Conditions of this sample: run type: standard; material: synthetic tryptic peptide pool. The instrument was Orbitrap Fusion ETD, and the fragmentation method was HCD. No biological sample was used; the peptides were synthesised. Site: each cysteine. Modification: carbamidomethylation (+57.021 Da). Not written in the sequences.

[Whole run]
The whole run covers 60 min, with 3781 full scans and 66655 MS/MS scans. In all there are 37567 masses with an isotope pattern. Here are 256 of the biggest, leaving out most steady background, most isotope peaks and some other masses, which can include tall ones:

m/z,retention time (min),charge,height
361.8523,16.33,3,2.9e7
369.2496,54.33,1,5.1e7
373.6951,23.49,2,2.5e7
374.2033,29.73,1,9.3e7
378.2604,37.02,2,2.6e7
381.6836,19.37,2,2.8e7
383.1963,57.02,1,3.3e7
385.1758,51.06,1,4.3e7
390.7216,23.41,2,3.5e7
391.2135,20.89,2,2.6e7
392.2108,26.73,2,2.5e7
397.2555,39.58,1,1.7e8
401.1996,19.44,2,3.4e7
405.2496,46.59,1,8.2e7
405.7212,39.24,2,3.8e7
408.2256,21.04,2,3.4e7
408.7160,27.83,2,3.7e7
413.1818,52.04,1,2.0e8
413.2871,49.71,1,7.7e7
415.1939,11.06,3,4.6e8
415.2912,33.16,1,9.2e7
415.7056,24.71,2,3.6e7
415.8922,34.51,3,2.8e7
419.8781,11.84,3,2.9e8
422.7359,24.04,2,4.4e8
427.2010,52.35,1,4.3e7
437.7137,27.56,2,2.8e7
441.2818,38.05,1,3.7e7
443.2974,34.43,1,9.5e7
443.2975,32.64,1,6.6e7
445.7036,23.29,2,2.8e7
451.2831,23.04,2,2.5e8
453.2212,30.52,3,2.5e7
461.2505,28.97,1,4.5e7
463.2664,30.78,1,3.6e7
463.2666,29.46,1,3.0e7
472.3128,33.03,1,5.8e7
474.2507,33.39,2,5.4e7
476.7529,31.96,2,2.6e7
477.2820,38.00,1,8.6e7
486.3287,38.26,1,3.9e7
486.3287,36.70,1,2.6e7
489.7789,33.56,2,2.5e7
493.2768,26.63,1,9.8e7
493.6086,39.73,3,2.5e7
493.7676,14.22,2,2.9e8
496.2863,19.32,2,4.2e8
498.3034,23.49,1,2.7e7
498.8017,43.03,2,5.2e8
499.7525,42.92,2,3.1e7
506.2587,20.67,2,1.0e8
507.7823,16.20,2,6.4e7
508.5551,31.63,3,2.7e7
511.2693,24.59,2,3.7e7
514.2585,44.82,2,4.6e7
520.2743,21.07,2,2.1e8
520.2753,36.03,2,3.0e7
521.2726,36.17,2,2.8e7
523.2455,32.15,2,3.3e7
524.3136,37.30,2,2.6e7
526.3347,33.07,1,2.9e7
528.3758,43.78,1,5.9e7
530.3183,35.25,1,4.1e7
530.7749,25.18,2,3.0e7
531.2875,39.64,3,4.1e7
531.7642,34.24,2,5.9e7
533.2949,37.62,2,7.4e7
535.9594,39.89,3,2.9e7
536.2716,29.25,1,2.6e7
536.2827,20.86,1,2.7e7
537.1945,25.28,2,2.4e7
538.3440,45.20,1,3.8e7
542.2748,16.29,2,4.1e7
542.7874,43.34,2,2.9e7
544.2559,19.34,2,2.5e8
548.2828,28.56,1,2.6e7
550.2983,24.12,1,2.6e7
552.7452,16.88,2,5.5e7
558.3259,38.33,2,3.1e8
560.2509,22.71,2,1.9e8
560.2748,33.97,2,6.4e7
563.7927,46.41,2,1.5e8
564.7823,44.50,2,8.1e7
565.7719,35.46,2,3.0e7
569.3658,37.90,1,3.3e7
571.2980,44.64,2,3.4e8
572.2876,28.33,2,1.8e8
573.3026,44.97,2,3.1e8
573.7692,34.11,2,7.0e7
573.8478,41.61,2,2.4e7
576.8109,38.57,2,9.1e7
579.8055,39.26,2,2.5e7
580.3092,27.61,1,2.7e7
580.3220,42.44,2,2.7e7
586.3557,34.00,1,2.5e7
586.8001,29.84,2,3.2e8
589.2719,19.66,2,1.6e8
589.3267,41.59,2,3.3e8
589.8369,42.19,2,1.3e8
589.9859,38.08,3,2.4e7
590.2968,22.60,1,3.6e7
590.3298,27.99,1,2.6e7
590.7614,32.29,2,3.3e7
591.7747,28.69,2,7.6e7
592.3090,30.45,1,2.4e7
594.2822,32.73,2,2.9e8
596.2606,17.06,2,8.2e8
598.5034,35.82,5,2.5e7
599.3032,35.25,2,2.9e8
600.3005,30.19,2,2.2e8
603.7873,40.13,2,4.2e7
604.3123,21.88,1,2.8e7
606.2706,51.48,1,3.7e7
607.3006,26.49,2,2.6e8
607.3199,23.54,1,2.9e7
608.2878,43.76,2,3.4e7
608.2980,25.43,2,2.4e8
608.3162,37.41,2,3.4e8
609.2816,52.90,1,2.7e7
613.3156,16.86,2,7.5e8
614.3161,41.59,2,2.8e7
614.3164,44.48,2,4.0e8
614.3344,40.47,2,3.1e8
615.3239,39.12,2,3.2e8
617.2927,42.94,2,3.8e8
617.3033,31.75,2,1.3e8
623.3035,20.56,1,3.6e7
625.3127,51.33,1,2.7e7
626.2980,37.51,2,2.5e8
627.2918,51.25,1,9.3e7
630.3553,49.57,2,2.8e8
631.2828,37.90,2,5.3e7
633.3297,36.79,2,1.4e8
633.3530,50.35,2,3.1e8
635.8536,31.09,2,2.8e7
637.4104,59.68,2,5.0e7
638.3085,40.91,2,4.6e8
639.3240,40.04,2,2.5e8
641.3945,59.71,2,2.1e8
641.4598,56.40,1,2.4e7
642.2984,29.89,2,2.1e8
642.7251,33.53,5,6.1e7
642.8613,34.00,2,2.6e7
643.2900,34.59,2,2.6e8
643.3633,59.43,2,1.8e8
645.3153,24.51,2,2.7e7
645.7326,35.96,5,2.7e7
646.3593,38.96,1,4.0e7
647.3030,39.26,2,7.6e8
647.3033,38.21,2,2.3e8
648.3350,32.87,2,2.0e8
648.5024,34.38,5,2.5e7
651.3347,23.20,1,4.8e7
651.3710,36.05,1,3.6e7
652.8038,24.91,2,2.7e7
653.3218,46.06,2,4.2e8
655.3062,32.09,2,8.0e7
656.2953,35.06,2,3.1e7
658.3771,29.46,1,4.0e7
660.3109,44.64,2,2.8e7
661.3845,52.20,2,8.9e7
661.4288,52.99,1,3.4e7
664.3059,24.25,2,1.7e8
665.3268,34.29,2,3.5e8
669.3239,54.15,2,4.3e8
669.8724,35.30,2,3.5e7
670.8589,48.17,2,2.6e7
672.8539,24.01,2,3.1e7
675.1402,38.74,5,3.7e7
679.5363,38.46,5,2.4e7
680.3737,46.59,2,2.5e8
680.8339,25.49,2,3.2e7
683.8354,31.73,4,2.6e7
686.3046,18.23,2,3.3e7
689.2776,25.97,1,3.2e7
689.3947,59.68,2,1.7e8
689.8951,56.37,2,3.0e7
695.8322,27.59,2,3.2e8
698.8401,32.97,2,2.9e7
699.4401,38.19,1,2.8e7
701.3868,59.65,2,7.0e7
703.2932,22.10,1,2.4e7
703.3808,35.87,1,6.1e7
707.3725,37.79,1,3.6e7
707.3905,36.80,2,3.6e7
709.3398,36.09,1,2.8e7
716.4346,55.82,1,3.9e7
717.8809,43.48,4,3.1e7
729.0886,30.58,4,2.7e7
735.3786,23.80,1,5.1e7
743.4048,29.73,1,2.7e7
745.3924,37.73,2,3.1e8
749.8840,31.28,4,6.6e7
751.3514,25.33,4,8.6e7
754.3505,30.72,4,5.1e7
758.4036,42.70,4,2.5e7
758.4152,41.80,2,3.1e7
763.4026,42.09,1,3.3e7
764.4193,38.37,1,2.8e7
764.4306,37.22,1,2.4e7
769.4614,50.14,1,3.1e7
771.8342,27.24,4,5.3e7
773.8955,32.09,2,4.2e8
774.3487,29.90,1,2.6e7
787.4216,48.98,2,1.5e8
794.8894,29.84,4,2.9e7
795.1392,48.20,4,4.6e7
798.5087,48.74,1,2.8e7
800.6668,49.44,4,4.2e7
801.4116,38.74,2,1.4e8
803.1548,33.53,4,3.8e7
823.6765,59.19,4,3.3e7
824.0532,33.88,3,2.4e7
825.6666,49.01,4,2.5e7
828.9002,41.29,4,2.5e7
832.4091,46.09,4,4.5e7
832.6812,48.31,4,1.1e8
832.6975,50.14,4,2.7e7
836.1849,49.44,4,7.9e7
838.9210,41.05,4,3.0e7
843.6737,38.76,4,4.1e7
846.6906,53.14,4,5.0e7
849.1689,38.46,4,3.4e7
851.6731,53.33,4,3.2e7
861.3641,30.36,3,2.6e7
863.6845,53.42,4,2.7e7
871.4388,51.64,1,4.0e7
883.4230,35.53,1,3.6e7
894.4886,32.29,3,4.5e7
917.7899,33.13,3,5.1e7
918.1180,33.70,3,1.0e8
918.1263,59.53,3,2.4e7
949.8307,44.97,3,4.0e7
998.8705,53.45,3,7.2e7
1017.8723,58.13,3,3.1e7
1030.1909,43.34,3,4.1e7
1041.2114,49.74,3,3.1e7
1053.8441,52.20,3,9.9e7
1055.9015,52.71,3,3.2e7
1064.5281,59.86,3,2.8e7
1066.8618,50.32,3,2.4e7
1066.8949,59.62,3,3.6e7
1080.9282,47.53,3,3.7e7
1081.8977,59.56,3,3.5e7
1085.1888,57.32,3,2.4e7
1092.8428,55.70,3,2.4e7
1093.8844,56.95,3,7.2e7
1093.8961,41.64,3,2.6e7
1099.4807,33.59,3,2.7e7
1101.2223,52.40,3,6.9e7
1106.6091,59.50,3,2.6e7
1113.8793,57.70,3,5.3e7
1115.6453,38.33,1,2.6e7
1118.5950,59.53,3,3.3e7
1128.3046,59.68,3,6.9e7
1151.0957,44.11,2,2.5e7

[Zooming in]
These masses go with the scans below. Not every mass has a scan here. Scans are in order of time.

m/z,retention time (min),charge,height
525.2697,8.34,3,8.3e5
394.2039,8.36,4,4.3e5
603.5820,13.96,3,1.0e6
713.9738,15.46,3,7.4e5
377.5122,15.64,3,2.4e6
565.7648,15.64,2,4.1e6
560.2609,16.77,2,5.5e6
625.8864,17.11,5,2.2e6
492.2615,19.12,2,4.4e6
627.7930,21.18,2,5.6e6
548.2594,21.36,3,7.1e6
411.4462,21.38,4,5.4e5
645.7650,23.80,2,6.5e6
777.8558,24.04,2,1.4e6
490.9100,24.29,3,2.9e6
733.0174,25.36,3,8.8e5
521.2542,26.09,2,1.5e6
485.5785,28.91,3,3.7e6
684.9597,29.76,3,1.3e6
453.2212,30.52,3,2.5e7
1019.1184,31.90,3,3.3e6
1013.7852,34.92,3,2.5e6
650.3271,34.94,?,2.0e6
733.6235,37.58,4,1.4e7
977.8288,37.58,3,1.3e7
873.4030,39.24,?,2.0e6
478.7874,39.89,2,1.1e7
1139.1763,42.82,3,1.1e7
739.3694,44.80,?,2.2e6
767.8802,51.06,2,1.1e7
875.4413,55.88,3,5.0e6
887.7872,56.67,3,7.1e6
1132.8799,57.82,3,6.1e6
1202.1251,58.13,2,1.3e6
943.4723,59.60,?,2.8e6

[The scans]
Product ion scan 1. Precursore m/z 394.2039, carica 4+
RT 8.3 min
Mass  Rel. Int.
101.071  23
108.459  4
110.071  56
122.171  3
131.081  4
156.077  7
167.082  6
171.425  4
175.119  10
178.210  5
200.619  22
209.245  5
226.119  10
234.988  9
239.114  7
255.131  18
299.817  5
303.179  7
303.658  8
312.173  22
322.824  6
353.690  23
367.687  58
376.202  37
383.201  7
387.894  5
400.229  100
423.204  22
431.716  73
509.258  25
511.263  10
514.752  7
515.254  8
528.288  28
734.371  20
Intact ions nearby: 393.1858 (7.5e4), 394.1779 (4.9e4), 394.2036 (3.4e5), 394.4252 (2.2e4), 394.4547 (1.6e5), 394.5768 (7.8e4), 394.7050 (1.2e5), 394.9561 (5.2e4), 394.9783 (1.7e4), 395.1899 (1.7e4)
Fragment assignments: 175.119 y1 | 303.179 y2 | 400.229 y3 | 200.619 y3^2 | 528.288 y4 | 509.258 b4 | 255.131 b4^2 | 303.658 b5^2 | 734.371 b6 | 367.687 b6^2 | 431.716 b7^2 | 383.201 y3-NH3 | 511.263 y4-NH3 | 423.204 b7-NH3^2 | 514.752 b9-H2O^2 | 226.119 internal QP | 101.071 imm(Q) | 110.071 imm(H) | 515.254 b9-H2O^2 isotope
Possible sequences: {"HRSQPQQPSQPQR": "99%"}

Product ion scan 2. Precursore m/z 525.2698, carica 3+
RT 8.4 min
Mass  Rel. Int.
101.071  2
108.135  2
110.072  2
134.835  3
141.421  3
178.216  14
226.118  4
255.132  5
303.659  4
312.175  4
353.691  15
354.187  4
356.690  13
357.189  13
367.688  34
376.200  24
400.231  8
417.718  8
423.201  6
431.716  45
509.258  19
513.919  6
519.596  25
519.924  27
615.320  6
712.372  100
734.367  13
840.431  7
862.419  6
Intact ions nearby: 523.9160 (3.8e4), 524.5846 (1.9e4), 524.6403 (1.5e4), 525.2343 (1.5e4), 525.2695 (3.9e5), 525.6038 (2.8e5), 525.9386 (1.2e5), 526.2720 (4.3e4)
The same neutral mass as scan 1, in a different charge state and at about the same time. The peaks in common include that scan's b4, b4^2, b5^2, b6, b6^2, b7^2 and y3.
Fragment assignments: 400.231 y3 | 615.320 y5 | 712.372 y6 | 356.690 y6^2 | 840.431 y7 | 509.258 b4 | 255.132 b4^2 | 303.659 b5^2 | 734.367 b6 | 367.688 b6^2 | 862.419 b7 | 431.716 b7^2 | 423.201 b7-NH3^2 | 519.596 precursor-NH3^3 | 226.118 internal QP | 101.071 imm(Q) | 110.072 imm(H) | 519.924 precursor-NH3^3 isotope
Possible sequences: {"HRSQPQQPSQPQR": "99%"}

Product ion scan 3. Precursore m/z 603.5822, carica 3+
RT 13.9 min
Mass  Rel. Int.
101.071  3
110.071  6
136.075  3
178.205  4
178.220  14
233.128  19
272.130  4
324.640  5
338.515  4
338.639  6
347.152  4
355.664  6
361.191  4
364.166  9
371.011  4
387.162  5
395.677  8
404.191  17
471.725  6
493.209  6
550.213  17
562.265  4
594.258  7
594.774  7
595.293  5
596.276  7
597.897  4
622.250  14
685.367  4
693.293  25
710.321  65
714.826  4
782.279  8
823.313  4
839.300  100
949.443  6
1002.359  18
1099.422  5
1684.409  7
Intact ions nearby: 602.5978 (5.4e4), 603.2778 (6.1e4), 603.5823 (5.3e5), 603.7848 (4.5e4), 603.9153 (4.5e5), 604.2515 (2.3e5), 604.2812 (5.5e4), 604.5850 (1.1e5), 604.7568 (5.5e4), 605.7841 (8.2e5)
Fragment assignments: 364.166 y3 | 493.209 y4 | 622.250 y5 | 782.279 y6 | 839.300 y7 | 1002.359 y8 | 1099.422 y9 | 550.213 y9^2 | 596.276 b6 | 710.321 b7 | 355.664 b7^2 | 404.191 b8^2 | 693.293 b7-NH3 | 395.677 b8-NH3^2 | 823.313 b15-NH3^2 | 110.071 imm(H) | 136.075 imm(Y)
Possible sequences: {"ISHSGNNPYGCEECGK": "99%"}

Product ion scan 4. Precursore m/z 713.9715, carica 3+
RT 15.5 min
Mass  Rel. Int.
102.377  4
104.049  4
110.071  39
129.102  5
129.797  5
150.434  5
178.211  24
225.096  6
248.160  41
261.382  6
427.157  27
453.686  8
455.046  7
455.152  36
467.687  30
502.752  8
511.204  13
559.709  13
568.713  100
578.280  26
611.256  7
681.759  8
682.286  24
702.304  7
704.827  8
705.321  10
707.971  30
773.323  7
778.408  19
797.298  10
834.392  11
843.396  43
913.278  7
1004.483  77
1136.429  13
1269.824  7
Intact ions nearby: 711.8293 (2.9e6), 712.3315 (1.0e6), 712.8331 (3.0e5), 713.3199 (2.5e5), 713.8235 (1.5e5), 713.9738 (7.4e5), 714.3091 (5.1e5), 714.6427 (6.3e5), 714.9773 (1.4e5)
Fragment assignments: 248.160 y2 | 578.280 y6 | 778.408 y8 | 1004.483 y10 | 502.752 y10^2 | 843.396 y17^2 | 455.152 b4 | 797.298 b8 | 467.687 b9^2 | 511.204 b10^2 | 1136.429 b11 | 568.713 b11^2 | 681.759 b13^2 | 129.102 y1-H2O | 834.392 y17-H2O^2 | 559.709 b11-H2O^2 | 427.157 a4 | 707.971 precursor-H2O^3 | 225.096 internal HS | 110.071 imm(H)
Possible sequences: {"DSDHPSSAHSDPESLGGTDTK": "90%"}

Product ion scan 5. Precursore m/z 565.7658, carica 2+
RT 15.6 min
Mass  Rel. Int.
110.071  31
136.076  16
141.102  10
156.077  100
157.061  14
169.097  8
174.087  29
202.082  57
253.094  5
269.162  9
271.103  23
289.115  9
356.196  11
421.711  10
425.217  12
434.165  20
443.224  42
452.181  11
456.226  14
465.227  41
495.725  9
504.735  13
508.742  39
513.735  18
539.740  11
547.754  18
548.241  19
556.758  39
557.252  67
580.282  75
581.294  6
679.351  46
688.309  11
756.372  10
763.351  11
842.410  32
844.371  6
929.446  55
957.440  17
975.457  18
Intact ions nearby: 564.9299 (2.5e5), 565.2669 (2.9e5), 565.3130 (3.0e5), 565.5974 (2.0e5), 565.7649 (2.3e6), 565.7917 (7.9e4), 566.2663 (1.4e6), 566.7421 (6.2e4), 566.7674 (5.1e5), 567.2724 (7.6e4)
Fragment assignments: 156.077 y1 | 269.162 y2 | 356.196 y3 | 443.224 y4 | 580.282 y5 | 679.351 y6 | 842.410 y7 | 421.711 y7^2 | 929.446 y8 | 465.227 y8^2 | 508.742 y9^2 | 202.082 b2 | 289.115 b3 | 452.181 b4 | 688.309 b6 | 975.457 b9 | 425.217 y4-H2O | 456.226 y8-H2O^2 | 271.103 b3-H2O | 434.165 b4-H2O | 957.440 b9-H2O | 174.087 a2 | 556.758 precursor-H2O^2 | 557.252 precursor-NH3^2 | 110.071 imm(H) | 136.076 imm(Y) | 581.294 y5 isotope
Possible sequences: {"NSSYVHSSLH": "99%"}

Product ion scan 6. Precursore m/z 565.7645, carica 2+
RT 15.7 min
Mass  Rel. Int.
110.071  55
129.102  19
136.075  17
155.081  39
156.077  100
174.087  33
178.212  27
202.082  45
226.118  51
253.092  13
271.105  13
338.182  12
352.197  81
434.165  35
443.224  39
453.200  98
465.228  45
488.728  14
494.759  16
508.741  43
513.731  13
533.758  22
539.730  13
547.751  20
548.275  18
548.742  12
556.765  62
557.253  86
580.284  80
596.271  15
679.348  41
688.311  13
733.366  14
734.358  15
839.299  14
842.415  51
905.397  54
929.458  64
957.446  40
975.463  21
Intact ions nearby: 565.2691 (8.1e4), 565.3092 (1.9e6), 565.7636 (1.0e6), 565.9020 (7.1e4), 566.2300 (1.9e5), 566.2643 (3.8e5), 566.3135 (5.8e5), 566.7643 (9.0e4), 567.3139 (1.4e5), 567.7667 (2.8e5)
Same precursor as scan 5 and at about the same time. Shared peaks include that scan's b6, y1, y4, y5, y6, y7, y8^2 and y9^2.
Fragment assignments: 156.077 y1 | 443.224 y4 | 580.284 y5 | 679.348 y6 | 842.415 y7 | 465.228 y8^2 | 508.741 y9^2 | 202.082 b2 | 688.311 b6 | 338.182 y3-H2O | 271.105 b3-H2O | 434.165 b4-H2O | 957.446 b9-H2O | 174.087 a2 | 556.765 precursor-H2O^2 | 557.253 precursor-NH3^2 | 110.071 imm(H) | 136.075 imm(Y)
Possible sequences: {"NSSYVHSSLH": "99%"}

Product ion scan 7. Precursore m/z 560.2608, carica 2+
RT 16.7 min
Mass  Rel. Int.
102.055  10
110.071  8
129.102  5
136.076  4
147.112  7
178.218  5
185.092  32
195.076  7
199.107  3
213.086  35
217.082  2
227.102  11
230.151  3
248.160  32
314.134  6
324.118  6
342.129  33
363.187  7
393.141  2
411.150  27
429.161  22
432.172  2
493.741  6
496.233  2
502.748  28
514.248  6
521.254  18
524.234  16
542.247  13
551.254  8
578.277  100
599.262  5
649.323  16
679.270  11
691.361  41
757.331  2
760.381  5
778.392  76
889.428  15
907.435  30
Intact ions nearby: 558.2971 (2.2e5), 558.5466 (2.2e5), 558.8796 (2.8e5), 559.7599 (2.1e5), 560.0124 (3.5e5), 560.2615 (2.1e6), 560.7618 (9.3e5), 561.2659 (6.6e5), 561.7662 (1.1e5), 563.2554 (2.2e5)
Against scan 4, this peptide measures about 1020.39 Da lighter. Recurring here: scan 4's y2, y6, y8 and y10^2.
Fragment assignments: 147.112 y1 | 248.160 y2 | 363.187 y3 | 521.254 y5 | 578.277 y6 | 691.361 y7 | 778.392 y8 | 907.435 y9 | 502.748 y10^2 | 213.086 b2 | 342.129 b3 | 429.161 b4 | 542.247 b5 | 599.262 b6 | 757.331 b8 | 129.102 y1-H2O | 230.151 y2-H2O | 760.381 y8-H2O | 889.428 y9-H2O | 493.741 y10-H2O^2 | 195.076 b2-H2O | 324.118 b3-H2O | 411.150 b4-H2O | 524.234 b5-H2O | 185.092 a2 | 314.134 a3 | 514.248 a5 | 551.254 precursor-H2O^2 | 199.107 internal PE-CO | 217.082 internal ES | 227.102 internal PE | 102.055 imm(E)
Possible sequences: {"DPESLGGTDTK": "99%"}

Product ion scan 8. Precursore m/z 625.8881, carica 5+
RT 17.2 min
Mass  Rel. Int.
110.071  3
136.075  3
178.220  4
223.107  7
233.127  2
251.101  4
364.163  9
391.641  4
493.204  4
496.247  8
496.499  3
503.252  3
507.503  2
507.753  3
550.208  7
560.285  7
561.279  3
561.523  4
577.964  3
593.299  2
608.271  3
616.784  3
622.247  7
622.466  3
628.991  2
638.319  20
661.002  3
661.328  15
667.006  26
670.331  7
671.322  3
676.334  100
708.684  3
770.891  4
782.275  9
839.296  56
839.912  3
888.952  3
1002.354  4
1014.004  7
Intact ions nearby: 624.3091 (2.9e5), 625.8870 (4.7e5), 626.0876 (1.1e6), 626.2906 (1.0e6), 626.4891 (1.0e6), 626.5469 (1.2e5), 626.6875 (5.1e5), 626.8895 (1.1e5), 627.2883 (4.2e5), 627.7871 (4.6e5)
Relative to scan 3, this peptide measures about 1316.68 Da heavier. The peaks in common include that scan's y3, y4, y5, y6, y7, y8 and y9^2. Moved by the same mass, divided by the ion's charge: that scan's b7^2 to 1014.004 (b18^2 here).
Fragment assignments: 364.163 y3 | 493.204 y4 | 622.247 y5 | 782.275 y6 | 391.641 y6^2 | 839.296 y7 | 1002.354 y8 | 550.208 y9^2 | 251.101 b2 | 638.319 b17^3 | 1014.004 b18^2 | 676.334 b18^3 | 708.684 b19^3 | 223.107 a2 | 110.071 imm(H) | 136.075 imm(Y)
Possible sequences: {"SYVHSSLHRHIISHSGNNPYGCEECGK": "90%"}

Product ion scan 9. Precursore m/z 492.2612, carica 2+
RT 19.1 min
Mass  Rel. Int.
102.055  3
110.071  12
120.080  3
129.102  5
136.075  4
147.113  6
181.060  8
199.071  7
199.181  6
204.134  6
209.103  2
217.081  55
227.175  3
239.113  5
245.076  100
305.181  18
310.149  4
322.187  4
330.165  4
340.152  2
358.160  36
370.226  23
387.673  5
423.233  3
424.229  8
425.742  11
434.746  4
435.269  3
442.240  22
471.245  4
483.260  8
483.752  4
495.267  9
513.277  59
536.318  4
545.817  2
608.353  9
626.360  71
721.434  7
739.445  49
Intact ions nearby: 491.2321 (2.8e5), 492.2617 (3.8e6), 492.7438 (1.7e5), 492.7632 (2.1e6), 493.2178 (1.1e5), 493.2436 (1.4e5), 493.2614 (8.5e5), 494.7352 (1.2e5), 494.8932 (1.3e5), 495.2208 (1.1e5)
Fragment assignments: 147.113 y1 | 204.134 y2 | 305.181 y3 | 442.240 y4 | 513.277 y5 | 626.360 y6 | 739.445 y7 | 370.226 y7^2 | 434.746 y8^2 | 245.076 b2 | 358.160 b3 | 471.245 b4 | 129.102 y1-H2O | 424.229 y4-H2O | 495.267 y5-H2O | 608.353 y6-H2O | 721.434 y7-H2O | 425.742 y8-H2O^2 | 340.152 b3-H2O | 217.081 a2 | 330.165 a3 | 483.260 precursor-H2O^2 | 483.752 precursor-NH3^2 | 199.181 internal LL-CO | 209.103 internal AH | 227.175 internal LL | 239.113 internal HT | 310.149 internal AHT | 322.187 internal LAH | 423.233 internal LAHT | 435.269 internal LLAH | 102.055 imm(E) | 110.071 imm(H)
Possible sequences: {"DELLAHTGK": "99%"}

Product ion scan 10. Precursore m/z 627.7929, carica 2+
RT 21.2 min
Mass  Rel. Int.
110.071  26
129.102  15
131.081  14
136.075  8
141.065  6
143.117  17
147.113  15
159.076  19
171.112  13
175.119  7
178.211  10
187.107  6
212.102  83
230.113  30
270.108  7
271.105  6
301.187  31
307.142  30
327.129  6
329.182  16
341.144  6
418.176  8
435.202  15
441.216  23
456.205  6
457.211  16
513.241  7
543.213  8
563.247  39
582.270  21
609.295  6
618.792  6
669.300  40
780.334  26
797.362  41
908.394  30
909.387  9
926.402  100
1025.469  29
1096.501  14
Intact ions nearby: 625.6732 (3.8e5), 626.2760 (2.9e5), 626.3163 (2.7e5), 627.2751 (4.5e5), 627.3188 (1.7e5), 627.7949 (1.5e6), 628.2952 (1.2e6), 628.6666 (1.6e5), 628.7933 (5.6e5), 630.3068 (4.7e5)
Fragment assignments: 147.113 y1 | 307.142 y2 | 435.202 y3 | 582.270 y4 | 669.300 y5 | 797.362 y6 | 926.402 y7 | 1025.469 y8 | 513.241 y8^2 | 1096.501 y9 | 159.076 b2 | 230.113 b3 | 329.182 b4 | 129.102 y1-H2O | 418.176 y3-NH3 | 780.334 y6-NH3 | 908.394 y7-H2O | 141.065 b2-H2O | 212.102 b3-H2O | 131.081 a2 | 301.187 a4 | 618.792 precursor-H2O^2 | 143.117 internal AV-CO | 171.112 internal AV | 909.387 y7-H2O isotope
Possible sequences: {"ASAVEQSFQCK": "99%"}

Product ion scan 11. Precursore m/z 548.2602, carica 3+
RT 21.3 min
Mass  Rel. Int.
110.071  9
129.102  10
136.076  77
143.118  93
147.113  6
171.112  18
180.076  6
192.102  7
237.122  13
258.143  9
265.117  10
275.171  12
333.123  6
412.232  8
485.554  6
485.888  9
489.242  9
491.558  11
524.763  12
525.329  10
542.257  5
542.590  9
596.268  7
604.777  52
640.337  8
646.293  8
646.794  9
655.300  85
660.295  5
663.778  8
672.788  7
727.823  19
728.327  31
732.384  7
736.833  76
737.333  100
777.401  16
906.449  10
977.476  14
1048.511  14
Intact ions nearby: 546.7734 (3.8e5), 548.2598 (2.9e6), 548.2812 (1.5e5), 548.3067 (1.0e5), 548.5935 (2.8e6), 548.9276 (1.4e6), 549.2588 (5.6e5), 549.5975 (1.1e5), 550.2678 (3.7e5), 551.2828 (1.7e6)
Fragment assignments: 147.113 y1 | 275.171 y2 | 412.232 y3 | 640.337 y5 | 777.401 y6 | 906.449 y7 | 977.476 y8 | 489.242 y8^2 | 1048.511 y9 | 524.763 y9^2 | 604.777 y10^2 | 655.300 y11^2 | 736.833 y12^2 | 491.558 y12^3 | 171.112 b2 | 737.333 b7 | 129.102 y1-H2O | 258.143 y2-NH3 | 596.268 y10-NH3^2 | 646.293 y11-H2O^2 | 646.794 y11-NH3^2 | 727.823 y12-H2O^2 | 728.327 y12-NH3^2 | 143.118 a2 | 542.257 precursor-H2O^3 | 542.590 precursor-NH3^3 | 237.122 internal YT-CO | 265.117 internal YT | 333.123 internal TCA | 110.071 imm(H) | 136.076 imm(Y)
Possible sequences: {"GLYTCAAEHDLHQK": "99%"}

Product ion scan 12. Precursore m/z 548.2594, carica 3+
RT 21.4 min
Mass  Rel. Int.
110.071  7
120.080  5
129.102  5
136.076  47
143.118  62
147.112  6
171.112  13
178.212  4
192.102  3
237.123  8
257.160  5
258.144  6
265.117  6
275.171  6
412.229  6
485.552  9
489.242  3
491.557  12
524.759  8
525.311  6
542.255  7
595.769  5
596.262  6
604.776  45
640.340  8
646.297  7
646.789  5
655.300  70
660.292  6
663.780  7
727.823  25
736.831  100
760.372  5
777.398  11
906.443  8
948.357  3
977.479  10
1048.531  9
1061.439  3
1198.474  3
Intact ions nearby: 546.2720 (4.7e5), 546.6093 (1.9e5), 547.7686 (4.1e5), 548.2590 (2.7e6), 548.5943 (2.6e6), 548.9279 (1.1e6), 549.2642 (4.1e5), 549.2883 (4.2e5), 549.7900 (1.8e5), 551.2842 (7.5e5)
The same precursor as scan 11 and at about the same time. Recurring here: scan 11's y7, y8, y8^2, y9^2, y10^2, y11^2, y12^2 and y12^3.
Fragment assignments: 147.112 y1 | 275.171 y2 | 412.229 y3 | 525.311 y4 | 640.340 y5 | 777.398 y6 | 906.443 y7 | 977.479 y8 | 489.242 y8^2 | 524.759 y9^2 | 604.776 y10^2 | 655.300 y11^2 | 736.831 y12^2 | 491.557 y12^3 | 171.112 b2 | 129.102 y1-H2O | 257.160 y2-H2O | 258.144 y2-NH3 | 760.372 y6-NH3 | 595.769 y10-H2O^2 | 596.262 y10-NH3^2 | 646.297 y11-H2O^2 | 646.789 y11-NH3^2 | 727.823 y12-H2O^2 | 143.118 a2 | 542.255 precursor-H2O^3 | 237.123 internal YT-CO | 265.117 internal YT | 110.071 imm(H) | 136.076 imm(Y)
Possible sequences: {"GLYTCAAEHDLHQK": "99%"}

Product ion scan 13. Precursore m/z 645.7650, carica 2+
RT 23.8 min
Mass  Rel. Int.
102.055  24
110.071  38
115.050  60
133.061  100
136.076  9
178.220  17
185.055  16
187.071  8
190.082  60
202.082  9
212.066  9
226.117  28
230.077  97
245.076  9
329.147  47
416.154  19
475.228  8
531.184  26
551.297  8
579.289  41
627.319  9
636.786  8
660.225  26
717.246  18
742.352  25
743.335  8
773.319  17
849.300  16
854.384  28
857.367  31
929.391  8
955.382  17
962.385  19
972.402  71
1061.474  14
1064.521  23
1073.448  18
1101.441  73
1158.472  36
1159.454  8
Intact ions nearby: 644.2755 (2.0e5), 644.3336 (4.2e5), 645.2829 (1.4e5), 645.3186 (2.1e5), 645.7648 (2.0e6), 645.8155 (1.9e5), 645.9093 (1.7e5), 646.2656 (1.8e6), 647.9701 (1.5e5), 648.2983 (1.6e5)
Fragment assignments: 133.061 y2 | 190.082 y3 | 849.300 y8 | 962.385 y9 | 230.077 b2 | 329.147 b3 | 579.289 b5 | 742.352 b6 | 857.367 b7 | 972.402 b8 | 1101.441 b9 | 1158.472 b10 | 115.050 y2-H2O | 212.066 b2-H2O | 955.382 b8-NH3 | 202.082 a2 | 551.297 a5 | 1073.448 a9 | 187.071 internal EG | 245.076 internal DE | 416.154 internal HYD | 531.184 internal HYDD | 102.055 imm(E) | 110.071 imm(H) | 136.076 imm(Y)
Possible sequences: {"DNVIHYDDEGGG": "99%"}

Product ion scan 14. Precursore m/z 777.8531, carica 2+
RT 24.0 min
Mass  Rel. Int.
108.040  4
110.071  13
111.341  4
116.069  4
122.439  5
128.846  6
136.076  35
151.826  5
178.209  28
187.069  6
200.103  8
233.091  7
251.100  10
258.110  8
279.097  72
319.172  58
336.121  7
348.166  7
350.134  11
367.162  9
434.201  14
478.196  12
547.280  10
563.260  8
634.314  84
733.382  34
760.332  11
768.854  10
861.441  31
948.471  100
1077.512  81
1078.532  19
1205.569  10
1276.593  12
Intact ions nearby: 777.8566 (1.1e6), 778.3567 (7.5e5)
Fragment assignments: 319.172 y3 | 434.201 y4 | 547.280 y5 | 634.314 y6 | 733.382 y7 | 861.441 y8 | 948.471 y9 | 1077.512 y10 | 1205.569 y11 | 279.097 b2 | 350.134 b3 | 478.196 b4 | 251.100 a2 | 768.854 precursor-H2O^2 | 187.069 internal DA | 200.103 internal AQ | 258.110 internal QE | 136.076 imm(Y) | 1078.532 y10 isotope
Possible sequences: {"YDAQESQVSLDGRS": "99%"}

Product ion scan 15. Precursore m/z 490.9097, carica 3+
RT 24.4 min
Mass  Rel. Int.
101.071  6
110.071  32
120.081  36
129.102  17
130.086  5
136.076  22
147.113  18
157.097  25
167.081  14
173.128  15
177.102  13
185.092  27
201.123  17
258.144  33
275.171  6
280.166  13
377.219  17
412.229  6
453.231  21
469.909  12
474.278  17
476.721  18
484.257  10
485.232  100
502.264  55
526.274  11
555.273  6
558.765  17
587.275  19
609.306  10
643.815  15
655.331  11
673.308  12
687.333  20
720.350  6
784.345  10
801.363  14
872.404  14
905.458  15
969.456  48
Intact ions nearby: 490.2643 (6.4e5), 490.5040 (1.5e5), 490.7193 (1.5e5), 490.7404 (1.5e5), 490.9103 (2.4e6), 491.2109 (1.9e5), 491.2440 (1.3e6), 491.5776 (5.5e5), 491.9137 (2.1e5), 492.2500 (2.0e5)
Fragment assignments: 147.113 y1 | 275.171 y2 | 412.229 y3 | 526.274 y4 | 673.308 y5 | 801.363 y6 | 872.404 y7 | 969.456 y8 | 485.232 y8^2 | 558.765 y9^2 | 587.275 y10^2 | 643.815 y11^2 | 687.333 y12^2 | 185.092 b2 | 502.264 b5 | 129.102 y1-H2O | 130.086 y1-NH3 | 258.144 y2-NH3 | 609.306 y5-CH4SO | 784.345 y6-NH3 | 905.458 y8-CH4SO | 453.231 y8-CH4SO^2 | 476.721 y8-NH3^2 | 555.273 y10-CH4SO^2 | 655.331 y12-CH4SO^2 | 167.081 b2-H2O | 280.166 b3-H2O | 484.257 b5-H2O | 157.097 a2 | 173.128 internal SL-CO | 201.123 internal SL | 101.071 imm(Q) | 110.071 imm(H) | 120.081 imm(F)
Possible sequences: {"PSLGFPAQM(+15.99)NHQK": "99%"}

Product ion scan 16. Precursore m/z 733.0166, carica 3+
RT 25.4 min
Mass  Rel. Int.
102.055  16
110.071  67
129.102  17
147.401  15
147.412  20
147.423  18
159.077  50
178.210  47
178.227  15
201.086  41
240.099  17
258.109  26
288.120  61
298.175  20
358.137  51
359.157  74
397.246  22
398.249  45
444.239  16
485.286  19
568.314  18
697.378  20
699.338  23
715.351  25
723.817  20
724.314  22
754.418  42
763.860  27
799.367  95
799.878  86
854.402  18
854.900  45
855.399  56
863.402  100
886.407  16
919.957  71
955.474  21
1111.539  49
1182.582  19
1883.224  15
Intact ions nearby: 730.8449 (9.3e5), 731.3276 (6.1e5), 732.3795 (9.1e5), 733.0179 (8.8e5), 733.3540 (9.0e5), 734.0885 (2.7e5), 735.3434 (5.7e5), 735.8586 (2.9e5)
Fragment assignments: 358.137 y3 | 1111.539 y10 | 1182.582 y11 | 699.338 y13^2 | 763.860 y14^2 | 799.367 y15^2 | 863.402 y16^2 | 919.957 y17^2 | 955.474 y18^2 | 159.077 b2 | 288.120 b3 | 359.157 b4 | 854.402 y16-H2O^2 | 854.900 y16-NH3^2 | 201.086 internal EA | 240.099 internal GEA-H2O | 258.109 internal GEA | 102.055 imm(E) | 110.071 imm(H) | 799.878 y15^2 isotope | 855.399 y16-NH3^2 isotope
Possible sequences: {"TGEALQAESQAPKELSQAHSD": "99%"}

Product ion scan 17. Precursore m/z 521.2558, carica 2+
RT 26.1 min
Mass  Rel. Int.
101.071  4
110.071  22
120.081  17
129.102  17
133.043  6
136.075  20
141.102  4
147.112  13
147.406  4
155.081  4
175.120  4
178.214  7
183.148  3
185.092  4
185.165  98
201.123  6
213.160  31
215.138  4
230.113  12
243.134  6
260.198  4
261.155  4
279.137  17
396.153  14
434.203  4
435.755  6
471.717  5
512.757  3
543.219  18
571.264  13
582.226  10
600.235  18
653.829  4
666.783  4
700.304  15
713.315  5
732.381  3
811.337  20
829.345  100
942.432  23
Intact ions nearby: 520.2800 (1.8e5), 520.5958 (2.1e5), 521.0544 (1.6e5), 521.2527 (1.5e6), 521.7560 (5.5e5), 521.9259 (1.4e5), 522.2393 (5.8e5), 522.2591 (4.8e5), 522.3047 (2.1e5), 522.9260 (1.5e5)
Fragment assignments: 230.113 y2 | 434.203 y4 | 571.264 y5 | 700.304 y6 | 829.345 y7 | 942.432 y8 | 471.717 y8^2 | 213.160 b2 | 811.337 y7-H2O | 185.165 a2 | 155.081 internal GP | 215.138 internal IE-CO | 243.134 internal IE | 396.153 internal EEH | 543.219 internal EEHF | 110.071 imm(H) | 120.081 imm(F)
Possible sequences: {"VIEEHFGPN": "99%"}

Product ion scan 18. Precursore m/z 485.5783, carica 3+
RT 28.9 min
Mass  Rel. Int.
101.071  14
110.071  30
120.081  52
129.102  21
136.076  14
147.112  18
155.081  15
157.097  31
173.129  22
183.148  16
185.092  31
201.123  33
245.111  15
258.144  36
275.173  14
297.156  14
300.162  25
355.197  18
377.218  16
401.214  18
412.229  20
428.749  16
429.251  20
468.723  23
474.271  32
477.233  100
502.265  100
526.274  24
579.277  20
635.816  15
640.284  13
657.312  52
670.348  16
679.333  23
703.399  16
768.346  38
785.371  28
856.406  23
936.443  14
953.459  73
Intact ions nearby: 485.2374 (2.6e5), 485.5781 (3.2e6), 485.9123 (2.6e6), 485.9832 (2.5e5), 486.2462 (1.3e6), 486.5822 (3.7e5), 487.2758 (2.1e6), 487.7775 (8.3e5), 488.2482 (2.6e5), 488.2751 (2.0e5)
Compared with scan 15, the neutral mass is about 15.99 Da lighter. The peaks in common include that scan's b2, b5, y1, y2, y3 and y4. Moved by the same mass, divided by the ion's charge: scan 15's y5 to 657.312, y6 to 785.371, y7 to 856.406, y8 to 953.459, y8^2 to 477.233.
Fragment assignments: 147.112 y1 | 275.173 y2 | 412.229 y3 | 526.274 y4 | 657.312 y5 | 785.371 y6 | 856.406 y7 | 953.459 y8 | 477.233 y8^2 | 579.277 y10^2 | 635.816 y11^2 | 679.333 y12^2 | 185.092 b2 | 355.197 b4 | 502.265 b5 | 670.348 b7 | 129.102 y1-H2O | 258.144 y2-NH3 | 640.284 y5-NH3 | 768.346 y6-NH3 | 468.723 y8-NH3^2 | 157.097 a2 | 474.271 a5 | 173.129 internal SL-CO | 201.123 internal SL | 297.156 internal PAQ | 101.071 imm(Q) | 110.071 imm(H) | 120.081 imm(F)
Possible sequences: {"PSLGFPAQMNHQK": "99%"}

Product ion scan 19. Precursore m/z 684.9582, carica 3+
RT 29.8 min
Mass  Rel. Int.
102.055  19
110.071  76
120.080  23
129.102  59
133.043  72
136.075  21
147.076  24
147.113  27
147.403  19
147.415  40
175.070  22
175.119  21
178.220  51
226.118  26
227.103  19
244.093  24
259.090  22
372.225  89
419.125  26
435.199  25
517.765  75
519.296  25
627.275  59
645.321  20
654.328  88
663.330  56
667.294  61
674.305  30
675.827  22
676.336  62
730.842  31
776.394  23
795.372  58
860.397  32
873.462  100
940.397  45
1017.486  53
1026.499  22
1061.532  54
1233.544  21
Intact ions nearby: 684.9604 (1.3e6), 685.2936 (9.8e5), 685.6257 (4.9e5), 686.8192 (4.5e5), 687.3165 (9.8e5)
Fragment assignments: 147.113 y1 | 372.225 y3 | 519.296 y4 | 1017.486 y8 | 1233.544 y10 | 674.305 y11^2 | 730.842 y12^2 | 795.372 y13^2 | 175.070 b2 | 129.102 y1-H2O | 435.199 y7-NH3^2 | 147.076 a2 | 419.125 internal CEE | 102.055 imm(E) | 110.071 imm(H) | 120.080 imm(F) | 133.043 imm(C(cam))
Possible sequences: {"SSCEELNSEMTEHFPQK": "99%"}

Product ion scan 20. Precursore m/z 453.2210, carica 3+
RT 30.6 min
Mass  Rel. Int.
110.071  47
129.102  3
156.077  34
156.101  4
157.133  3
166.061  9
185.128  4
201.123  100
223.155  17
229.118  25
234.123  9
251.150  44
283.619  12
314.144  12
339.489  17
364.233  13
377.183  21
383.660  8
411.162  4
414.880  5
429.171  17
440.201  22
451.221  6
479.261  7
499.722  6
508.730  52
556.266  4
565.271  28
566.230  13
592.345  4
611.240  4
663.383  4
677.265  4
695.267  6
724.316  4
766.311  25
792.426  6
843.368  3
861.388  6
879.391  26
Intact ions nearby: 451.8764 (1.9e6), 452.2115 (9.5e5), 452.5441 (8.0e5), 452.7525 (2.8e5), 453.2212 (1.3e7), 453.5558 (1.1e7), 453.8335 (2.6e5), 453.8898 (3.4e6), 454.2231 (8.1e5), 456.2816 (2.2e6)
Fragment assignments: 156.077 y1 | 314.144 y3 | 429.171 y4 | 566.230 y5 | 283.619 y5^2 | 695.267 y6 | 766.311 y7 | 383.660 y7^2 | 879.391 y8 | 440.201 y8^2 | 508.730 y9^2 | 339.489 y9^3 | 565.271 y10^2 | 377.183 y10^3 | 414.880 y11^3 | 229.118 b2 | 479.261 b4 | 592.345 b5 | 663.383 b6 | 792.426 b7 | 411.162 y4-H2O | 677.265 y6-H2O | 861.388 y8-H2O | 499.722 y9-H2O^2 | 556.266 y10-H2O^2 | 201.123 a2 | 157.133 internal LA-CO | 185.128 internal LA | 223.155 internal LH-CO | 251.150 internal LH | 364.233 internal ILH | 110.071 imm(H)
Possible sequences: {"DILHLAEHDGTH": "99%"}

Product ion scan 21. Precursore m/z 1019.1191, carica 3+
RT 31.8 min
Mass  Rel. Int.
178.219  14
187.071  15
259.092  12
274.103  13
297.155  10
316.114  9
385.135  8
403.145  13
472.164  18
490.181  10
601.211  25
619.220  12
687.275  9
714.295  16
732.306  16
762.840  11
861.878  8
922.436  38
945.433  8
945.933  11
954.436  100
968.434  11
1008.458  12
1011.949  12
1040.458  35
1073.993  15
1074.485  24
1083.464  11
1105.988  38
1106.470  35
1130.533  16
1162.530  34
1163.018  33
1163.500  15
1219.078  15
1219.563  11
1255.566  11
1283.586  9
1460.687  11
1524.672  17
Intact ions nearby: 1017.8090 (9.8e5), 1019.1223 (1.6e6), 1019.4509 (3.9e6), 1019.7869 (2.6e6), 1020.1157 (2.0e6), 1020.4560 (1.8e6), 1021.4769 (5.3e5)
Fragment assignments: 968.434 y8 | 1083.464 y9 | 1524.672 y13 | 762.840 y13^2 | 954.436 y17^2 | 1011.949 y18^2 | 1040.458 y19^2 | 1105.988 y20^2 | 1162.530 y21^2 | 1219.078 y22^2 | 1283.586 y23^2 | 490.181 b5 | 619.220 b6 | 732.306 b7 | 1460.687 y13-CH4SO | 861.878 y15-NH3^2 | 922.436 y17-CH4SO^2 | 945.433 y17-H2O^2 | 945.933 y17-NH3^2 | 1008.458 y19-CH4SO^2 | 1073.993 y20-CH4SO^2 | 1130.533 y21-CH4SO^2 | 472.164 b5-H2O | 601.211 b6-H2O | 187.071 internal GE | 259.092 internal EE | 274.103 internal SGE | 297.155 internal PAQ | 316.114 internal GEE | 403.145 internal SGEE | 1074.485 y20-CH4SO^2 isotope | 1163.018 y21^2 isotope | 1163.500 y21^2 2nd isotope | 1219.563 y22^2 isotope
Possible sequences: {"ESSGEEIIMGDPAQSPESKDSTEM(+15.99)SLER": "90%"}

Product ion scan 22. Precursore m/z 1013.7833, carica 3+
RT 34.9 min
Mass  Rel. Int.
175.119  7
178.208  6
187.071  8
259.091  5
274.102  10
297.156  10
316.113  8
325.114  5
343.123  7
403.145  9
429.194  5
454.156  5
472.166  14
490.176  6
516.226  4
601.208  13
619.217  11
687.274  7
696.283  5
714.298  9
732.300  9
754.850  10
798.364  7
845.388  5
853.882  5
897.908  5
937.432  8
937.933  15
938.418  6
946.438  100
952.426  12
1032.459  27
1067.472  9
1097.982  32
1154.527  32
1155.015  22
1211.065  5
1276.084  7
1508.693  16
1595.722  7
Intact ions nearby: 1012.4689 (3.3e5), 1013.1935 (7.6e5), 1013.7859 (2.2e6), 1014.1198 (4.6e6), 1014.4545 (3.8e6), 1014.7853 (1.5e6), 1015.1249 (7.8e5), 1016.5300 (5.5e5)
Relative to scan 21, this peptide measures about 16.01 Da lighter. Shared peaks include scan 21's b5, b6 and b7. Shifted by that mass, divided by the ion's charge: that scan's y8 to 952.426, y9 to 1067.472, y13 to 1508.693, y13^2 to 754.850, y17^2 to 946.438.
Fragment assignments: 175.119 y1 | 952.426 y8 | 1067.472 y9 | 1508.693 y13 | 754.850 y13^2 | 1595.722 y14 | 798.364 y14^2 | 897.908 y16^2 | 946.438 y17^2 | 1032.459 y19^2 | 1097.982 y20^2 | 1154.527 y21^2 | 1211.065 y22^2 | 490.176 b5 | 619.217 b6 | 732.300 b7 | 845.388 b8 | 853.882 y15-NH3^2 | 937.432 y17-H2O^2 | 937.933 y17-NH3^2 | 343.123 b4-H2O | 472.166 b5-H2O | 601.208 b6-H2O | 714.298 b7-H2O | 187.071 internal GE | 259.091 internal EE | 274.102 internal SGE | 297.156 internal PAQ | 316.113 internal GEE | 403.145 internal SGEE | 429.194 internal GEEI | 1155.015 y21^2 isotope
Possible sequences: {"ESSGEEIIMGDPAQSPESKDSTEMSLER": "90%"}

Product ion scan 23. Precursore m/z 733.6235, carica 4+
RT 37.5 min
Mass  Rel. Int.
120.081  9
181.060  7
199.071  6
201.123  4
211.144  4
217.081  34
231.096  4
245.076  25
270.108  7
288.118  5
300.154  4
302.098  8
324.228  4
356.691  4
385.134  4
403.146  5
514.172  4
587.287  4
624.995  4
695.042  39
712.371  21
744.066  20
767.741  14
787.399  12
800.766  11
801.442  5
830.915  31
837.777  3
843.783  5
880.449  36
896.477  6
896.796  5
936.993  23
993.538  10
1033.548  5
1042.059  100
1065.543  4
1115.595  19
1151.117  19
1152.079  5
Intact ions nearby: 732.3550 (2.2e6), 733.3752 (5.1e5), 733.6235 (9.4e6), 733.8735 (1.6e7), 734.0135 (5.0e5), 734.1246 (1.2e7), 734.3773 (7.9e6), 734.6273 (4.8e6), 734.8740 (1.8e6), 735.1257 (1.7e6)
Fragment assignments: 712.371 y6 | 356.691 y6^2 | 1065.543 y9 | 787.399 y13^2 | 830.915 y14^2 | 880.449 y15^2 | 936.993 y16^2 | 624.995 y16^3 | 993.538 y17^2 | 1042.059 y18^2 | 695.042 y18^3 | 1115.595 y19^2 | 744.066 y19^3 | 1151.117 y20^2 | 767.741 y20^3 | 800.766 y21^3 | 843.783 y22^3 | 896.477 y24^3 | 245.076 b2 | 302.098 b3 | 403.146 b4 | 1033.548 y18-NH3^2 | 385.134 b4-H2O | 514.172 b5-H2O | 217.081 a2 | 211.144 internal PL | 231.096 internal TE | 270.108 internal EGT-H2O | 288.118 internal EGT | 300.154 internal EVA | 324.228 internal PLL | 120.081 imm(F) | 896.796 y24^3 isotope
Possible sequences: {"DEGTEVAFPLLVSHRSQPQQPSQPQR": "99%"}

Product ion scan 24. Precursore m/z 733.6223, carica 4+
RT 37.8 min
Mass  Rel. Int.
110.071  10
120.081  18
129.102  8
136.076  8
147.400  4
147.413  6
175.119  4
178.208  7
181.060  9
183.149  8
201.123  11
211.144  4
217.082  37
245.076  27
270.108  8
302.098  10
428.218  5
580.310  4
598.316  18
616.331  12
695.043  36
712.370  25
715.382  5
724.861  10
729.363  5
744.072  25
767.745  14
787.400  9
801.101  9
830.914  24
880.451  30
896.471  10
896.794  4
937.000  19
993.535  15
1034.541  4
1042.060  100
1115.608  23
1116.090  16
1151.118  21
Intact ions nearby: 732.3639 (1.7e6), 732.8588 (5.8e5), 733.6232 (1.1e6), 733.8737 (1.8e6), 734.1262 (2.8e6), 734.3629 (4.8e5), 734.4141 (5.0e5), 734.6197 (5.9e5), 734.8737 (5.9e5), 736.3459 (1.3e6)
The same precursor as scan 23 and at about the same time. Recurring here: that scan's y16^2, y17^2, y18^2, y18^3, y19^3, y20^2, y20^3 and y24^3.
Fragment assignments: 175.119 y1 | 712.370 y6 | 787.400 y13^2 | 830.914 y14^2 | 880.451 y15^2 | 937.000 y16^2 | 993.535 y17^2 | 1042.060 y18^2 | 695.043 y18^3 | 744.072 y19^3 | 1151.118 y20^2 | 767.745 y20^3 | 896.471 y24^3 | 245.076 b2 | 302.098 b3 | 217.082 a2 | 729.363 precursor-NH3^4 | 183.149 internal PL-CO | 211.144 internal PL | 110.071 imm(H) | 120.081 imm(F) | 896.794 y24^3 isotope
Possible sequences: {"DEGTEVAFPLLVSHRSQPQQPSQPQR": "99%"}

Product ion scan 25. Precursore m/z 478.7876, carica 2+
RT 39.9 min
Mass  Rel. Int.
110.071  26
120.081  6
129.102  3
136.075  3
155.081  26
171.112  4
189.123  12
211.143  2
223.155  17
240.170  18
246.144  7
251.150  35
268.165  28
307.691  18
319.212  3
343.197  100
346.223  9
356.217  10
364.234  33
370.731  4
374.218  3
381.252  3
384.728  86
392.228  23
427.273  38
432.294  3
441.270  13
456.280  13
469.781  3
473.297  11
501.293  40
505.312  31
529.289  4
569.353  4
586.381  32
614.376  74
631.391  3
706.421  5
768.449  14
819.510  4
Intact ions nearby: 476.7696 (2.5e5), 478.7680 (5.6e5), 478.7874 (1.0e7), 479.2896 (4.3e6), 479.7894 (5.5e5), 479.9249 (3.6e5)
Fragment assignments: 189.123 y2 | 246.144 y3 | 343.197 y4 | 456.280 y5 | 706.421 y7 | 819.510 y8 | 251.150 b2 | 364.234 b3 | 501.293 b4 | 614.376 b5 | 307.691 b5^2 | 356.217 b6^2 | 768.449 b7 | 384.728 b7^2 | 441.270 b8^2 | 171.112 y2-H2O | 346.223 b3-H2O | 223.155 a2 | 473.297 a4 | 586.381 a5 | 469.781 precursor-H2O^2 | 155.081 internal PG | 211.143 internal LP | 268.165 internal LPG | 381.252 internal LPGL | 110.071 imm(H)
Possible sequences: {"HLLHLPGLG": "99%"}

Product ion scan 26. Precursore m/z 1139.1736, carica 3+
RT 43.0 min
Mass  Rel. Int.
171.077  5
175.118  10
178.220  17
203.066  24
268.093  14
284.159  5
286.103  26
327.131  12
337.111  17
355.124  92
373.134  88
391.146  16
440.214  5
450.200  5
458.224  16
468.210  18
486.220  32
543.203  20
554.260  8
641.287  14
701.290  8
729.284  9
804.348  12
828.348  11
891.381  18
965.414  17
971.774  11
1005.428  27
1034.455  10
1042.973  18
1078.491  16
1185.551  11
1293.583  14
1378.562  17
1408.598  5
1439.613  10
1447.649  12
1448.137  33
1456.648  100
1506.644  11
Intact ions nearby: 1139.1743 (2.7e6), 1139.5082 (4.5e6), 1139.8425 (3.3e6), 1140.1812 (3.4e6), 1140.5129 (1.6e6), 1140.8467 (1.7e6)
Fragment assignments: 175.118 y1 | 554.260 y4 | 641.287 y5 | 804.348 y6 | 891.381 y7 | 1005.428 y8 | 1378.562 y11 | 1042.973 y17^2 | 1185.551 y19^2 | 1293.583 y21^2 | 1456.648 y24^2 | 203.066 b2 | 391.146 b4 | 450.200 y3-NH3 | 1034.455 y17-NH3^2 | 1447.649 y24-H2O^2 | 1448.137 y24-NH3^2 | 286.103 b3-H2O | 373.134 b4-H2O | 486.220 b5-H2O | 327.131 internal PND | 440.214 internal IPND | 543.203 internal PNDTD | 729.284 internal PNDTDW
Possible sequences: {"DSTSIPNDTDWVHLNTLQCNVNSYSSYER": "99%"}

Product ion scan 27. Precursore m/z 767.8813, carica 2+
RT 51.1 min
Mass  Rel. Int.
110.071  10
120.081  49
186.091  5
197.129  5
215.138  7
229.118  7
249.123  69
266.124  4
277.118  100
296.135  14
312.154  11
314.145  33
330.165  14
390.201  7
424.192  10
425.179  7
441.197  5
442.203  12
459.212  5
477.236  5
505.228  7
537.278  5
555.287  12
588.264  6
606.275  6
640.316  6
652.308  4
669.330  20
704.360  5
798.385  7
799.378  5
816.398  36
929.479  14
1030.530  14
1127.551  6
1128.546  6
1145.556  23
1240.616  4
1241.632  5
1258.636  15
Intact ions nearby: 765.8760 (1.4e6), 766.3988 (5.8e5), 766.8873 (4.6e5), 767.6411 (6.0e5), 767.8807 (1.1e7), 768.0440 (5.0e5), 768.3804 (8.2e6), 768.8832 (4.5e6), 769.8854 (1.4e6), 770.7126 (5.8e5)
Fragment assignments: 314.145 y3 | 442.203 y4 | 555.287 y5 | 669.330 y6 | 816.398 y7 | 929.479 y8 | 1030.530 y9 | 1145.556 y10 | 1258.636 y11 | 277.118 b2 | 390.201 b3 | 505.228 b4 | 606.275 b5 | 296.135 y3-H2O | 424.192 y4-H2O | 425.179 y4-NH3 | 537.278 y5-H2O | 652.308 y6-NH3 | 798.385 y7-H2O | 799.378 y7-NH3 | 1127.551 y10-H2O | 588.264 b5-H2O | 249.123 a2 | 477.236 a4 | 197.129 internal TL-H2O | 215.138 internal TL | 229.118 internal ID | 266.124 internal QH | 312.154 internal IDT-H2O | 330.165 internal IDT | 459.212 internal EIDT | 110.071 imm(H) | 120.081 imm(F) | 1128.546 y10-H2O isotope
Possible sequences: {"FEIDTLFNLQHTG": "99%"}

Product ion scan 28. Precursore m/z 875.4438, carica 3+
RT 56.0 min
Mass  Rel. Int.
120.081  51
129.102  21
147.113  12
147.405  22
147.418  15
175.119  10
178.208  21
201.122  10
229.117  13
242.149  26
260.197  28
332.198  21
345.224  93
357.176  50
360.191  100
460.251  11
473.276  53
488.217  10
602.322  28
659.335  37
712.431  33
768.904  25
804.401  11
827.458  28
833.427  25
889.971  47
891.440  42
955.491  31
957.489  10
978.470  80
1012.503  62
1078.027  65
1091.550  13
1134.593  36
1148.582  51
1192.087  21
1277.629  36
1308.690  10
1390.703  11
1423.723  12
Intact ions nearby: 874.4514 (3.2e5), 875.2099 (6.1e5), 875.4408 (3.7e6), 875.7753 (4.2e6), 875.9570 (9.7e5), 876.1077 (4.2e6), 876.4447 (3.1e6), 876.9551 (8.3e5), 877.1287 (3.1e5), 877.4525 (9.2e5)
Fragment assignments: 147.113 y1 | 260.197 y2 | 712.431 y8 | 827.458 y9 | 1308.690 y14 | 1423.723 y15 | 768.904 y16^2 | 833.427 y17^2 | 889.971 y18^2 | 955.491 y19^2 | 1012.503 y20^2 | 1078.027 y21^2 | 1192.087 y23^2 | 242.149 b2 | 357.176 b3 | 129.102 y1-H2O | 602.322 y13-H2O^2 | 201.122 internal DL-CO | 229.117 internal DL | 488.217 internal QDLM
Possible sequences: {"LQDLMNMLELDSSGHLDGPGGAILK": "99%"}

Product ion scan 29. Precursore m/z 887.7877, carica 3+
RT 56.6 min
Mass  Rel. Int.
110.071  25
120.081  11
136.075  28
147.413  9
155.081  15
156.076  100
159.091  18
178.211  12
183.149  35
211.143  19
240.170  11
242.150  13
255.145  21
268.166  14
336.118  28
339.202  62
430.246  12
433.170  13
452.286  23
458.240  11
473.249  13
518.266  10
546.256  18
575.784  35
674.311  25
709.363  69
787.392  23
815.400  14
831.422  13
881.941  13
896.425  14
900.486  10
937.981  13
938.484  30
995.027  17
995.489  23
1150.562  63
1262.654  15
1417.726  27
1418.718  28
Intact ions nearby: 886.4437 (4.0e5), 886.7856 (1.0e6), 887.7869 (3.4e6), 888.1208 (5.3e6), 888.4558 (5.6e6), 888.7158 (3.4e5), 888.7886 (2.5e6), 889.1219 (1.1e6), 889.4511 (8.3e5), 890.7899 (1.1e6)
Fragment assignments: 156.076 y1 | 255.145 y2 | 473.249 y4 | 815.400 y7 | 1150.562 y10 | 575.784 y10^2 | 1417.726 y13 | 709.363 y13^2 | 937.981 y17^2 | 336.118 b3 | 433.170 b4 | 546.256 b5 | 674.311 b6 | 787.392 b7 | 900.486 b8 | 518.266 a5 | 155.081 internal PG | 183.149 internal PI-CO | 211.143 internal PI | 242.150 internal IQ | 268.166 internal PGI | 339.202 internal PIQ | 452.286 internal PIQI | 458.240 internal LTGW | 110.071 imm(H) | 120.081 imm(F) | 136.075 imm(Y) | 159.091 imm(W) | 1418.718 y13 isotope
Possible sequences: {"YGDPIQILTGWPGIPTHNIDAFVH": "99%"}

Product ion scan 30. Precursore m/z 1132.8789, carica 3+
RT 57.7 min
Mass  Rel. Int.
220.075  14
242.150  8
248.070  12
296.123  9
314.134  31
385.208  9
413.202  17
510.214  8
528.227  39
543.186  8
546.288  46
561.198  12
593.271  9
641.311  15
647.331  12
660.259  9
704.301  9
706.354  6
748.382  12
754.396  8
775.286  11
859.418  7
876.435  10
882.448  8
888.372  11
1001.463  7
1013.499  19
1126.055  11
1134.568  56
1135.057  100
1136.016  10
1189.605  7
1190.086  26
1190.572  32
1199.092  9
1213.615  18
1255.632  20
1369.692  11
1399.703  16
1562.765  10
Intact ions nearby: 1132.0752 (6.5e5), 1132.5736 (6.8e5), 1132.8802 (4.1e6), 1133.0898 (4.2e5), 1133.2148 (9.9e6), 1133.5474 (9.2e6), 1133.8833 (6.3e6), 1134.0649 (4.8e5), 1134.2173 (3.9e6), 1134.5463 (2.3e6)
Fragment assignments: 546.288 y5 | 647.331 y6 | 748.382 y7 | 876.435 y8 | 1013.499 y9 | 1213.615 y11 | 1399.703 y12 | 1562.765 y13 | 1134.568 y19^2 | 248.070 b2 | 561.198 b5 | 660.259 b6 | 775.286 b7 | 888.372 b8 | 1001.463 b9 | 859.418 y8-NH3 | 1126.055 y19-NH3^2 | 1189.605 y20-H2O^2 | 1190.086 y20-NH3^2 | 543.186 b5-H2O | 220.075 a2 | 242.150 internal LQ | 296.123 internal PTD-H2O | 314.134 internal PTD | 413.202 internal PTDV | 528.227 internal PTDVD | 593.271 internal PSFNF | 641.311 internal PTDVDI | 706.354 internal PSFNFL | 1135.057 y19^2 isotope | 1190.572 y20-NH3^2 isotope
Possible sequences: {"CSPTDVDILQPSFNFLYWSLHQTTPSSQK": "99%"}

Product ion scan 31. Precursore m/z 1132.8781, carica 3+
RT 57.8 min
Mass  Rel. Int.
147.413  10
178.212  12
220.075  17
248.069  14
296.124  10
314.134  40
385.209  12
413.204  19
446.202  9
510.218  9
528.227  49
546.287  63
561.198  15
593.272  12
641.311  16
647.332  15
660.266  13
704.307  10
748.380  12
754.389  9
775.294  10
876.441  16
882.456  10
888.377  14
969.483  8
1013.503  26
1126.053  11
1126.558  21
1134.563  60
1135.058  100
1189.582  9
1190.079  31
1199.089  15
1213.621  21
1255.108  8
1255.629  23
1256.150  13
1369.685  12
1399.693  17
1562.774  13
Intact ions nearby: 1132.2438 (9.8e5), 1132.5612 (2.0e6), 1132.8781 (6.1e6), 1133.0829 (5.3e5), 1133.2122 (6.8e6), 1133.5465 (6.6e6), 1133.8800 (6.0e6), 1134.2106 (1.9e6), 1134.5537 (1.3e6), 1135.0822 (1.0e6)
Same precursor as scan 30 and at about the same time. Recurring here: scan 30's y6, y7, y8, y9, y11, y12, y13 and y19^2.
Fragment assignments: 546.287 y5 | 647.332 y6 | 748.380 y7 | 876.441 y8 | 1013.503 y9 | 1213.621 y11 | 1399.693 y12 | 1562.774 y13 | 1134.563 y19^2 | 248.069 b2 | 561.198 b5 | 660.266 b6 | 775.294 b7 | 888.377 b8 | 1126.053 y19-NH3^2 | 1189.582 y20-H2O^2 | 1190.079 y20-NH3^2 | 220.075 a2 | 296.124 internal PTD-H2O | 314.134 internal PTD | 413.204 internal PTDV | 446.202 internal PSFN | 528.227 internal PTDVD | 593.272 internal PSFNF | 641.311 internal PTDVDI | 1126.558 y19-NH3^2 isotope | 1135.058 y19^2 isotope
Possible sequences: {"CSPTDVDILQPSFNFLYWSLHQTTPSSQK": "99%"}

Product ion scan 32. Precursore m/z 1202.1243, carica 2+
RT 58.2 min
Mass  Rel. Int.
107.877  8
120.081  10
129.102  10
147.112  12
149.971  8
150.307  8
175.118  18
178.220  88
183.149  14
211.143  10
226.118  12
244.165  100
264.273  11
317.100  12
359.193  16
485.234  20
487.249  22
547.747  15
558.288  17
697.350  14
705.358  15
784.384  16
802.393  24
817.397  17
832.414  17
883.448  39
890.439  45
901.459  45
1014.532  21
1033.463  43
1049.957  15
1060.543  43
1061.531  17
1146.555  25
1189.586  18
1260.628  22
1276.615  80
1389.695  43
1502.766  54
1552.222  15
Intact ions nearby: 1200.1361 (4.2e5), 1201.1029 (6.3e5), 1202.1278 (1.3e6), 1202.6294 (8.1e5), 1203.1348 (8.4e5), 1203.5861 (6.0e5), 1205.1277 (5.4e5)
Fragment assignments: 147.112 y1 | 244.165 y2 | 359.193 y3 | 487.249 y4 | 558.288 y5 | 705.358 y6 | 890.439 y8 | 1060.543 y10 | 1189.586 y11 | 1276.615 y12 | 1389.695 y13 | 1502.766 y14 | 802.393 b9 | 901.459 b10 | 1014.532 b11 | 129.102 y1-H2O | 485.234 b6-H2O | 784.384 b9-H2O | 883.448 b10-H2O | 120.081 imm(F) | 1061.531 y10 isotope
Possible sequences: {"GSASSLVEAVLISEGLGQFAQDPK": "99%"}

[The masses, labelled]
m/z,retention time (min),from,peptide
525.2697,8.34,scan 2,HRSQPQQPSQPQR
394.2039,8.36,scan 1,HRSQPQQPSQPQR
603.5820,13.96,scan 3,ISHSGNNPYGCEECGK
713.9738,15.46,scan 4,DSDHPSSAHSDPESLGGTDTK
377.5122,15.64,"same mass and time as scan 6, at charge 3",NSSYVHSSLH
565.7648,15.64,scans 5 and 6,NSSYVHSSLH
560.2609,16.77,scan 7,DPESLGGTDTK
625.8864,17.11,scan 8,SYVHSSLHRHIISHSGNNPYGCEECGK
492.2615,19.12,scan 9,DELLAHTGK
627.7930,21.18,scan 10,ASAVEQSFQCK
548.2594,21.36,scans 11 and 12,GLYTCAAEHDLHQK
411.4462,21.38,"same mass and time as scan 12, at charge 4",GLYTCAAEHDLHQK
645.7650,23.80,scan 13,DNVIHYDDEGGG
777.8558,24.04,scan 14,YDAQESQVSLDGRS
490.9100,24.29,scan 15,PSLGFPAQM(+15.99)NHQK
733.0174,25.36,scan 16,TGEALQAESQAPKELSQAHSD
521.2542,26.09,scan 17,VIEEHFGPN
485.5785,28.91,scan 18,PSLGFPAQMNHQK
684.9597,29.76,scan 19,SSCEELNSEMTEHFPQK
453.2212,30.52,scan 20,DILHLAEHDGTH
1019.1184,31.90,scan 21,ESSGEEIIMGDPAQSPESKDSTEM(+15.99)SLER
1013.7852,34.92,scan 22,ESSGEEIIMGDPAQSPESKDSTEMSLER
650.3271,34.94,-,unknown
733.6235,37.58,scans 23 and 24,DEGTEVAFPLLVSHRSQPQQPSQPQR
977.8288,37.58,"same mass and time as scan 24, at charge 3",DEGTEVAFPLLVSHRSQPQQPSQPQR
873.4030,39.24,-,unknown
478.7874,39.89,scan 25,HLLHLPGLG
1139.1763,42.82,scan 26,DSTSIPNDTDWVHLNTLQCNVNSYSSYER
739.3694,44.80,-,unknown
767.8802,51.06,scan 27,FEIDTLFNLQHTG
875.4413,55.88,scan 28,LQDLMNMLELDSSGHLDGPGGAILK
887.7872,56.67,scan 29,YGDPIQILTGWPGIPTHNIDAFVH
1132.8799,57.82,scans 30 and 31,CSPTDVDILQPSFNFLYWSLHQTTPSSQK
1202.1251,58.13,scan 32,GSASSLVEAVLISEGLGQFAQDPK
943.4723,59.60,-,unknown